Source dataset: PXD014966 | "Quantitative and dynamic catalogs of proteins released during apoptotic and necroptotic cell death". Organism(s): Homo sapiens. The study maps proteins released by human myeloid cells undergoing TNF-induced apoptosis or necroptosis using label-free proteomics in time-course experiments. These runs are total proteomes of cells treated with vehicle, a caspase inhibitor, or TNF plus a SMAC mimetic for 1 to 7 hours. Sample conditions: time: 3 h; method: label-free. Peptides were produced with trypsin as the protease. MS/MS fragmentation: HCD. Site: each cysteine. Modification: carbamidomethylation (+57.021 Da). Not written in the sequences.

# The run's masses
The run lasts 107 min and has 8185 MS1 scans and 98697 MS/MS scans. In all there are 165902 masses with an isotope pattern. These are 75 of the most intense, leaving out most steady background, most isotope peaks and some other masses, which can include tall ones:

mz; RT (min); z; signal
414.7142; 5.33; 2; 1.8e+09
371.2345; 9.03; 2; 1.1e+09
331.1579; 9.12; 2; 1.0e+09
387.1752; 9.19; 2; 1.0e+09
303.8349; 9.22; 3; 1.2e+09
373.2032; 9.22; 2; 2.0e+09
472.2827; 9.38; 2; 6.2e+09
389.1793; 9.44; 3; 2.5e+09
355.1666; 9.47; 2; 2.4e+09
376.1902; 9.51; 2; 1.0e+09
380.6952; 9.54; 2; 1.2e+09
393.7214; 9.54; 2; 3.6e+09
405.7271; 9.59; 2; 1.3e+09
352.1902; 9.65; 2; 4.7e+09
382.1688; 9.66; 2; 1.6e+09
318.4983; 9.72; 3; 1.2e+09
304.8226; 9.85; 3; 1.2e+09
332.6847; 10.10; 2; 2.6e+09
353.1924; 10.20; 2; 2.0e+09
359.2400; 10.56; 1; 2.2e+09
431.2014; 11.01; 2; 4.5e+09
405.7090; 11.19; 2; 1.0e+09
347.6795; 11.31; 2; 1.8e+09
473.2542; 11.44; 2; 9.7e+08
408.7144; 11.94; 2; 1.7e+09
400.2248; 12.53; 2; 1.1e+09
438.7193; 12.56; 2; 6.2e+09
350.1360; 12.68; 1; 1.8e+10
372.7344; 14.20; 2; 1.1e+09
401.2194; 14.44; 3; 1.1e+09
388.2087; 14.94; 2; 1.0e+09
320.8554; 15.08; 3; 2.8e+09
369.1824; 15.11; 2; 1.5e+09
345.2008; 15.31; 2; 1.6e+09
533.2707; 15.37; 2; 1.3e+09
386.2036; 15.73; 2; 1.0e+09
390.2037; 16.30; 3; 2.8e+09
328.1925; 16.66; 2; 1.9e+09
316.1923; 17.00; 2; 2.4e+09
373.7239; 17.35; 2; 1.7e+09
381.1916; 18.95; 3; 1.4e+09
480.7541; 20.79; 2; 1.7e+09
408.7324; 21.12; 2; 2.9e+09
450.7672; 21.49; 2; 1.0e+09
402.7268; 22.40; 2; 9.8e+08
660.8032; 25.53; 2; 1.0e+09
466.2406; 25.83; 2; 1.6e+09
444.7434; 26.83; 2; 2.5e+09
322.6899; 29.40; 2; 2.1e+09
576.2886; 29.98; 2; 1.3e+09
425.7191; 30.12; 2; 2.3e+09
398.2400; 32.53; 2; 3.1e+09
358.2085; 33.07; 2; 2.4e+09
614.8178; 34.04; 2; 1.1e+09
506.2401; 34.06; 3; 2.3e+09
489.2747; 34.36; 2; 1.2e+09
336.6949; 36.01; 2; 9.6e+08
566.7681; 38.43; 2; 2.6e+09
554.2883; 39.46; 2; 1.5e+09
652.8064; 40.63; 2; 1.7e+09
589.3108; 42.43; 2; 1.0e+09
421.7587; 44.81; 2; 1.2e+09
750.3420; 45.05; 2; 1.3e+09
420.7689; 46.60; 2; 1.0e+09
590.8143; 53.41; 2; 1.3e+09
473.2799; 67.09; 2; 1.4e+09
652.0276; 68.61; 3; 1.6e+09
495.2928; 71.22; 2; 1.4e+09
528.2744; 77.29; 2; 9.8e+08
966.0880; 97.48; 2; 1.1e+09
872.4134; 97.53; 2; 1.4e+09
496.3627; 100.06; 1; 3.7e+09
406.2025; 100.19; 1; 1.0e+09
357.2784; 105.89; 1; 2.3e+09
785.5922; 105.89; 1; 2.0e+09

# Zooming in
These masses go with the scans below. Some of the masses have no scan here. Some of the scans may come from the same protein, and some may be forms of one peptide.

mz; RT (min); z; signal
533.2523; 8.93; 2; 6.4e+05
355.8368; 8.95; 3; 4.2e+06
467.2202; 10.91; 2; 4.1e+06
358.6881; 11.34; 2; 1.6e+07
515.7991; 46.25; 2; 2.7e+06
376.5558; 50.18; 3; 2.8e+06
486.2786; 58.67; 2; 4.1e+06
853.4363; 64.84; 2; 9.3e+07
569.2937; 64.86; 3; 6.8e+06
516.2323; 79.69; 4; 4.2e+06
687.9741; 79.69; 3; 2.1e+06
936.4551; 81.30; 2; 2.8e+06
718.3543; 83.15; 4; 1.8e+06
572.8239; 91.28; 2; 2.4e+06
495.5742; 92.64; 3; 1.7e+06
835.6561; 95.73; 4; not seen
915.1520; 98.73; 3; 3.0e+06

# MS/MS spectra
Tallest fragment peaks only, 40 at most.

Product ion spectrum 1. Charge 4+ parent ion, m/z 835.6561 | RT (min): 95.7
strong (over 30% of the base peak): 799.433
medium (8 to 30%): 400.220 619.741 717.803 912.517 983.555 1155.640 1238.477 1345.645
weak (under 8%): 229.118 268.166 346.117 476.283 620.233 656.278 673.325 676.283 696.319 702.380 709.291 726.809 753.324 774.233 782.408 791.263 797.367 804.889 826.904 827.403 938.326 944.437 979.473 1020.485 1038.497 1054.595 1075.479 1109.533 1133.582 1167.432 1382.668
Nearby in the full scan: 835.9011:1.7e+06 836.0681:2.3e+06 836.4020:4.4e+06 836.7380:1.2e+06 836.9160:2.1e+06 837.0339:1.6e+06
Fragment annotation:
696.319  y5
797.367  y6 +T
944.437  y7 +F
1075.479  y8 +M
1382.668  y11 +PPL
979.473  b18++
Top candidate: PIIQSEYGAETIAGFHQDPPLMFTEEYQK (tentative)

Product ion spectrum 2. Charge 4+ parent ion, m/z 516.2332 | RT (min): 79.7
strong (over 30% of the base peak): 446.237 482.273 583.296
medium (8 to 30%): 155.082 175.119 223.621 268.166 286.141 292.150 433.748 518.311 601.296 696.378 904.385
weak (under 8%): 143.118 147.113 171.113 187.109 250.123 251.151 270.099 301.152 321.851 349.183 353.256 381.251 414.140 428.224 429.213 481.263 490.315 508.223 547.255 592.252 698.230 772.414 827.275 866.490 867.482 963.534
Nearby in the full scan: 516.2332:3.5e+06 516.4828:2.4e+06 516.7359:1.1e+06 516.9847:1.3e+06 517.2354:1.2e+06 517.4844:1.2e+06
Fragment annotation:
175.119  y1 +R
349.183  y3 +SS
446.237  y4 +P
223.621  y4++
583.296  y5 +H
292.150  y5++
696.378  y6 +L
866.490  y8 +GL
433.748  y8++
963.534  y9 +P
482.273  y9++
321.851  y9+++
171.113  b2 +LG
286.141  b3 +D
428.224  y4-H2O
429.213  y4-NH3
143.118  a2
155.082  PG internal
251.151  LH internal
268.166  PGL internal
381.251  PGLL internal
518.311  PGLLH internal
Top candidate: LGDVGMAELCPGLLHPSSR with an iron(III) ion in place of three protons (+52.911 Da) (unlocalised) (good)

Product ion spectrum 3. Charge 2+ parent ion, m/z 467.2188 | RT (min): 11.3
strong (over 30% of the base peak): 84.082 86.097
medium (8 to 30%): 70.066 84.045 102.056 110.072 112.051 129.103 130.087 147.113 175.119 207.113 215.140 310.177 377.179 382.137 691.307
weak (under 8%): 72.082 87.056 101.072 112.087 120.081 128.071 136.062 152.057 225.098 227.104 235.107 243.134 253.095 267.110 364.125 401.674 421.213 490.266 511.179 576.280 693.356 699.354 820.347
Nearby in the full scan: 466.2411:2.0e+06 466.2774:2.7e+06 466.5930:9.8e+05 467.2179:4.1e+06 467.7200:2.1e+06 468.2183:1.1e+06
Fragment annotation:
147.113  y1 +K
310.177  y2 +Y
576.280  y4 +HE
691.307  y5 +D
820.347  y6 +E
243.134  b2 +LE
129.103  y1-H2O
130.087  y1-NH3
421.213  y3-H2O
401.674  y6-H2O++
215.140  a2
225.098  DH-CO internal
253.095  DH internal
267.110  HE internal
364.125  EDH-H2O internal
382.137  EDH internal
511.179  EDHE internal
84.045  imm E-H2O
84.082  imm K-NH3
86.097  imm L/I
102.056  imm E
110.072  imm H
Top candidate: LEDHEYK (firm)

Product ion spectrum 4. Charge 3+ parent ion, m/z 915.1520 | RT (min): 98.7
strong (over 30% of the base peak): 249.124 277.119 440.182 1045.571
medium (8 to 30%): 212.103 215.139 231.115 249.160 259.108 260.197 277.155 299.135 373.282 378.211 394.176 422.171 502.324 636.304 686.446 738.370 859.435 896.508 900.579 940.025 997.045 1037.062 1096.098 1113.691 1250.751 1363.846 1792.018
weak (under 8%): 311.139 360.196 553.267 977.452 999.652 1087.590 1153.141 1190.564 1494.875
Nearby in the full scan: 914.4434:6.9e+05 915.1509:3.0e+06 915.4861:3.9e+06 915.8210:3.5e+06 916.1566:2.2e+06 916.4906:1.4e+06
Fragment annotation:
260.197  y2 +LK
373.282  y3 +L
502.324  y4 +E
686.446  y6 +AL
900.579  y8 +TL
999.652  y9 +V
1113.691  y10 +N
1250.751  y11 +H
1363.846  y12 +L
1494.875  y13 +M
1792.018  y16 +PAE
896.508  y16++
940.025  y17++ +S
997.045  y18++ +N
1045.571  y19++ +P
1096.098  y20++ +T
277.119  b2 +EF
440.182  b3 +Y
553.267  b4 +L
1037.062  y19-NH3++
1087.590  y20-NH3++
259.108  b2-H2O
422.171  b3-H2O
636.304  b5-H2O
249.124  a2
212.103  PN internal
215.139  LT internal
249.160  YL-CO internal
277.155  YL internal
299.135  PNS internal
311.139  FY internal
Top candidate: EFYLTPNSPAEMLHNVTLALELLK (firm)

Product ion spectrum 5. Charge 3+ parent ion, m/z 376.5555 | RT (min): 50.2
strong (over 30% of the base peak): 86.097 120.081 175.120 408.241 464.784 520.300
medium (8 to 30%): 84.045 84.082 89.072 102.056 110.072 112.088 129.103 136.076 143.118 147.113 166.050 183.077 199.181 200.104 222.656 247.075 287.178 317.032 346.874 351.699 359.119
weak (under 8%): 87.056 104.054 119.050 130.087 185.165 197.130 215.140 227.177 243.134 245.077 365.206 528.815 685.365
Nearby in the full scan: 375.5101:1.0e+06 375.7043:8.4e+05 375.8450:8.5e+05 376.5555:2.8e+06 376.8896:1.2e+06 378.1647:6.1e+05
Fragment annotation:
175.120  y1 +R
222.656  y3++ +LR
287.178  y4++ +E
351.699  y5++ +E
408.241  y6++ +L
464.784  y7++ +L
528.815  y8++ +Q
200.104  b2 +AQ
685.365  y5-NH3
520.300  y8-NH3++
183.077  b2-NH3
199.181  LL-CO internal
215.140  LE-CO internal
227.177  LL internal
243.134  LE internal
84.045  imm E-H2O
86.097  imm L/I
102.056  imm E
112.088  imm R-NH3
Top candidate: AQLLEELRR (firm)

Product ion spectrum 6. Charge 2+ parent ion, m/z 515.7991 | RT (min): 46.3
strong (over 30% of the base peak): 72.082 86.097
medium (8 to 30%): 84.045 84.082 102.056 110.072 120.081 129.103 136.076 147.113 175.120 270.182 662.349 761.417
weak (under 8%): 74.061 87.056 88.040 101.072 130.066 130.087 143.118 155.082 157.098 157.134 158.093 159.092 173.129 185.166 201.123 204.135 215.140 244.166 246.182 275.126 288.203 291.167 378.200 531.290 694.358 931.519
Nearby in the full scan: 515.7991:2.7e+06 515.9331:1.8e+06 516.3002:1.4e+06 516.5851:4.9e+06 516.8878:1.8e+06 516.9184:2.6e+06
Fragment annotation:
147.113  y1 +K
204.135  y2 +G
291.167  y3 +S
378.200  y4 +S
662.349  y7 +GNL
761.417  y8 +V
931.519  y10 +GI
157.098  b2 +VG
270.182  b3 +I
130.087  y1-NH3
129.103  a2
173.129  LS-CO internal
201.123  LS internal
72.082  imm V
84.082  imm K-NH3
86.097  imm L/I
87.056  imm N
Top candidate: VGIVGNLSSGK (firm)

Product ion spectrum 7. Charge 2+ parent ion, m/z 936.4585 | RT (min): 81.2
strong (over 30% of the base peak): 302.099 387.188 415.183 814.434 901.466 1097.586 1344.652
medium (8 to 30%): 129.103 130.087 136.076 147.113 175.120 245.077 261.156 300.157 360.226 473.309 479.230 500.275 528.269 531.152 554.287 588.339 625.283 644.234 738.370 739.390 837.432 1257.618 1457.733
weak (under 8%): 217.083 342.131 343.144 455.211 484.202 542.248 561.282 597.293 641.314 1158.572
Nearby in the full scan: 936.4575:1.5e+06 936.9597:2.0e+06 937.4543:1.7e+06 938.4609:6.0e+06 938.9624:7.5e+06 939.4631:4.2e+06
Fragment annotation:
147.113  y1 +K
261.156  y2 +N
360.226  y3 +V
473.309  y4 +I
588.339  y5 +D
814.434  y7 +PE
901.466  y8 +S
1097.586  y10 +PV
1257.618  y11 +C
1344.652  y12 +S
1457.733  y13 +L
245.077  b2 +DE
302.099  b3 +G
415.183  b4 +L
528.269  b5 +L
129.103  y1-H2O
130.087  y1-NH3
597.293  b6-H2O
217.083  a2
387.188  a4
500.275  a5
300.157  EGL internal
342.131  PED internal
455.211  PEDI internal
554.287  PEDIV internal
625.283  PVSPED internal
Top candidate: DEGLLSCPVSPEDIVNK (firm)

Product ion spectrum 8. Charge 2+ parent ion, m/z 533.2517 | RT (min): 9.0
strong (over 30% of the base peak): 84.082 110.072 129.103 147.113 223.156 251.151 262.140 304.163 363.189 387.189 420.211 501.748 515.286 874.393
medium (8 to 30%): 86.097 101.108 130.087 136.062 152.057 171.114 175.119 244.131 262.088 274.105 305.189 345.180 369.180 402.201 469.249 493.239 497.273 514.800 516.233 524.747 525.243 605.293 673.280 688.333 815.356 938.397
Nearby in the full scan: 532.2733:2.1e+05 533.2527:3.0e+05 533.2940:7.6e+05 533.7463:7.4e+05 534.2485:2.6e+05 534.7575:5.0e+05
Fragment annotation:
147.113  y1 +K
815.356  y7
251.151  b2 +HL
129.103  y1-H2O
130.087  y1-NH3
223.156  a2
524.747  precursor-NH3++
274.105  SGE internal
387.189  LSGE internal
84.082  imm K-NH3
86.097  imm L/I
101.108  imm K
110.072  imm H
Top candidate: HLSGEEHEK (good)

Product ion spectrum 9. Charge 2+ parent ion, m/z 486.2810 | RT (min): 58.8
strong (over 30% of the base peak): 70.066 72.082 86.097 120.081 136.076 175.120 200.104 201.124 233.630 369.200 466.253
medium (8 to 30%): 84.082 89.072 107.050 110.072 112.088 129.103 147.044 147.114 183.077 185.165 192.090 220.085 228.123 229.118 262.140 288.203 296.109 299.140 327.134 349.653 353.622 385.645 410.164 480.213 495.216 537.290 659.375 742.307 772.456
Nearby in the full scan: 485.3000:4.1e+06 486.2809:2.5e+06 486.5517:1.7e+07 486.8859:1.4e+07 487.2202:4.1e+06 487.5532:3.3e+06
Fragment annotation:
175.120  y1 +R
288.203  y2 +L
659.375  y5 +LEE
772.456  y6 +L
200.104  b2 +AQ
183.077  b2-NH3
86.097  imm L/I
112.088  imm R-NH3
Top candidate: AQLLEELR (good)

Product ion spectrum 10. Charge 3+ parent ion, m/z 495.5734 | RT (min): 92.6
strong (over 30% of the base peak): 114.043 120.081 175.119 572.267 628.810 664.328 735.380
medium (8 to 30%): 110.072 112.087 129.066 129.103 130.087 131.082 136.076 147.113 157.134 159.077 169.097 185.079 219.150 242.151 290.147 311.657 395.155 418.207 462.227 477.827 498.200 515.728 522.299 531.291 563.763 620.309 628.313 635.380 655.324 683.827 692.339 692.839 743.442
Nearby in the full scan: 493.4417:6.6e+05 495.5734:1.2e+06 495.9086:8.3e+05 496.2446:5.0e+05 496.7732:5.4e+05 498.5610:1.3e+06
Fragment annotation: nothing assigned
Top candidate: unassigned

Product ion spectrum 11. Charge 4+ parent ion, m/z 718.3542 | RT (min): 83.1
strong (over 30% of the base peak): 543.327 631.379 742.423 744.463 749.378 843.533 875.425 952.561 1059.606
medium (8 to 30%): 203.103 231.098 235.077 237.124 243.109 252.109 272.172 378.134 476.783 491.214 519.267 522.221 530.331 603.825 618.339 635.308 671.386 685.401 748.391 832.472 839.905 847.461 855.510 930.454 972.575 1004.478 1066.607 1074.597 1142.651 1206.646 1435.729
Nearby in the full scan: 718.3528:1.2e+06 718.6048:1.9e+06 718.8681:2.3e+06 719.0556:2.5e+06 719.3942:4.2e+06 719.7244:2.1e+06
Fragment annotation:
930.454  y8
1435.729  y13
839.905  y15++ +NE
875.425  y16++ +A
252.109  b2 +NH
519.267  b5 +PAV
618.339  b6 +V
749.378  b7 +M
1004.478  b9-H2O
Top candidate: NHPAVVMWSVANEPASHLESAGYYLK (good)
Probably mixed in: TYQELLVNQNPIAQPLASR, 3+, precursor 719.06. Ions: b4 522.221, y5 543.327, b5 635.308, y6 671.386, y7 742.423, b6 748.391, b7 847.461, y8 855.510, y9 952.561, y10 1066.607

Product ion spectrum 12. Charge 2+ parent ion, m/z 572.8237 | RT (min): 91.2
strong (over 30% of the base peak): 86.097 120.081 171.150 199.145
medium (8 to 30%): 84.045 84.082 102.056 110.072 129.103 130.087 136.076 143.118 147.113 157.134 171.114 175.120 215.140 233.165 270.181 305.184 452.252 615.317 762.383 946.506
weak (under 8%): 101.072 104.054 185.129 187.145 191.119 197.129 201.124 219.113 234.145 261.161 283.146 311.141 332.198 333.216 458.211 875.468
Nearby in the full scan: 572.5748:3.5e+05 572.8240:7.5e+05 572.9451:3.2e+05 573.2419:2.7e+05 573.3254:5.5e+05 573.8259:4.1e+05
Fragment annotation:
147.113  y1 +K
234.145  y2 +S
305.184  y3 +A
452.252  y4 +F
615.317  y5 +Y
762.383  y6 +F
875.468  y7 +L
946.506  y8 +A
199.145  b2 +VV
270.181  b3 +A
129.103  y1-H2O
130.087  y1-NH3
171.150  a2
143.118  VA-CO internal
157.134  AL-CO internal
171.114  VA internal
185.129  AL internal
191.119  FA-CO internal
219.113  FA internal
233.165  LF-CO internal
261.161  LF internal
283.146  FY-CO internal
311.141  FY internal
332.198  ALF internal
458.211  FYF internal
84.082  imm K-NH3
86.097  imm L/I
120.081  imm F
136.076  imm Y
Top candidate: VVALFYFASK (firm)

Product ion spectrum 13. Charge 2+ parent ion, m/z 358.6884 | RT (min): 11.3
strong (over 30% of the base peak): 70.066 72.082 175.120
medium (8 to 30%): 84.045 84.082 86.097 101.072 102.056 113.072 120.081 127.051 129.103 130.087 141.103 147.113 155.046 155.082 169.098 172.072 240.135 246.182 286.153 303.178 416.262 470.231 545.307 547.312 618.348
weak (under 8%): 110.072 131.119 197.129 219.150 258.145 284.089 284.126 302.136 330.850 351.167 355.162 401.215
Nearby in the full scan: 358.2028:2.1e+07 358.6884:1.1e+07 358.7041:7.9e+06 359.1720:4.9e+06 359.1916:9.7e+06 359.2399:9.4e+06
Fragment annotation:
175.120  y1 +R
416.262  y4 +AIG
545.307  y5 +E
172.072  b2 +NG
155.046  b2-NH3
284.089  b3-NH3
84.045  imm E-H2O
86.097  imm L/I
102.056  imm E
Top candidate: NGEAIGR (good)

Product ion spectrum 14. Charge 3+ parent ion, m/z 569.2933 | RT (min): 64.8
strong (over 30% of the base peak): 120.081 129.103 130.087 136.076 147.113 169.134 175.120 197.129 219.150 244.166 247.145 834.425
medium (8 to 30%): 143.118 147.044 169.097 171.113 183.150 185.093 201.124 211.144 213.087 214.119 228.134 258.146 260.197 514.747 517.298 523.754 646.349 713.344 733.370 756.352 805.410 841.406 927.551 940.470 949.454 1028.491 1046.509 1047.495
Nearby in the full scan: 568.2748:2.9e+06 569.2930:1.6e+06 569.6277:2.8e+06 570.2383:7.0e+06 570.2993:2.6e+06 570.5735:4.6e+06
Fragment annotation:
147.113  y1 +K
260.197  y2 +I
517.298  y4 +EQ
646.349  y5 +E
733.370  y6 +S
834.425  y7 +T
949.454  y8 +D
1046.509  y9 +P
523.754  y9++
247.145  b2 +VF
129.103  y1-H2O
130.087  y1-NH3
1028.491  y9-H2O
514.747  y9-H2O++
219.150  a2
143.118  GL-CO internal
171.113  GL internal
185.093  SP internal
201.124  LS internal
213.087  PD internal
214.119  VGG internal
228.134  GGL internal
258.146  GLS internal
120.081  imm F
Top candidate: VFVGGLSPDTSEEQIK (firm)

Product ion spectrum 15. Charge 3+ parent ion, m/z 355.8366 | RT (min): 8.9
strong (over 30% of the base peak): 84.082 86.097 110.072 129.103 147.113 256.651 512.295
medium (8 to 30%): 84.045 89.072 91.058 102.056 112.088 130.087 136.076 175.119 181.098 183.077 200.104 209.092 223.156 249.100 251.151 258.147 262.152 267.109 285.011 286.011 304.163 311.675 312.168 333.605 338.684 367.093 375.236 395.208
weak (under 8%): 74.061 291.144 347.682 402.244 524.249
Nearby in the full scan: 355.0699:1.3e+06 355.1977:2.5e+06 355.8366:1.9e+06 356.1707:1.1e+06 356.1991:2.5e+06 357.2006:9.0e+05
Fragment annotation:
147.113  y1 +K
74.061  y1++
251.151  b2 +HL
395.208  b4 +SG
524.249  b5 +E
129.103  y1-H2O
130.087  y1-NH3
258.147  y2-H2O
223.156  a2
84.045  imm E-H2O
84.082  imm K-NH3
86.097  imm L/I
102.056  imm E
110.072  imm H
Top candidate: HLSGEEHEK (firm)

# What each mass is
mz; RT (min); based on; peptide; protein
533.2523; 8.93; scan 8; HLSGEEHEK; RRP36
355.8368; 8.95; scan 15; HLSGEEHEK; RRP36
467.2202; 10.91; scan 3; LEDHEYK; CHERP
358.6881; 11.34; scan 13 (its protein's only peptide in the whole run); NGEAIGR; ZNF574 (rests on one peptide)
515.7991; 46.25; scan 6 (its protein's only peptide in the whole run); VGIVGNLSSGK; AGAP3 (rests on one peptide)
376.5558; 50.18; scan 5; AQLLEELRR; PNKD
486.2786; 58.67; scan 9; AQLLEELR; PNKD
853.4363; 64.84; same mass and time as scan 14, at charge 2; VFVGGLSPDTSEEQIK; HNRNPDL
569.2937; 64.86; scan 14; VFVGGLSPDTSEEQIK; HNRNPDL
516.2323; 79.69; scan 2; LGDVGMAELCPGLLHPSSR plus an iron(III) ion in place of three protons (+52.911 Da), site not determined; RNH1
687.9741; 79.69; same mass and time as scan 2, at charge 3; LGDVGMAELCPGLLHPSSR plus an iron(III) ion in place of three protons (+52.911 Da), site not determined; RNH1
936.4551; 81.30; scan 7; DEGLLSCPVSPEDIVNK; PARVG
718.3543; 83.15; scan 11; NHPAVVMWSVANEPASHLESAGYYLK; GUSB
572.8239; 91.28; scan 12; VVALFYFASK; BAX
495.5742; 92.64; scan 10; no label; -
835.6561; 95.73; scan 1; PIIQSEYGAETIAGFHQDPPLMFTEEYQK (uncertain); GUSB, if the peptide is right
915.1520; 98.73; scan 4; EFYLTPNSPAEMLHNVTLALELLK; PARVG

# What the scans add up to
- Scans 4 and 7: 2 peptides of Gamma-parvin (PARVG, Q9HBI0). These scans cover residues 260-300 of its 331 residues.
- Scans 5 and 9: 2 peptides of Probable thioesterase PNKD (PNKD, Q8N490). These scans cover residues 369-377 of its 385 residues.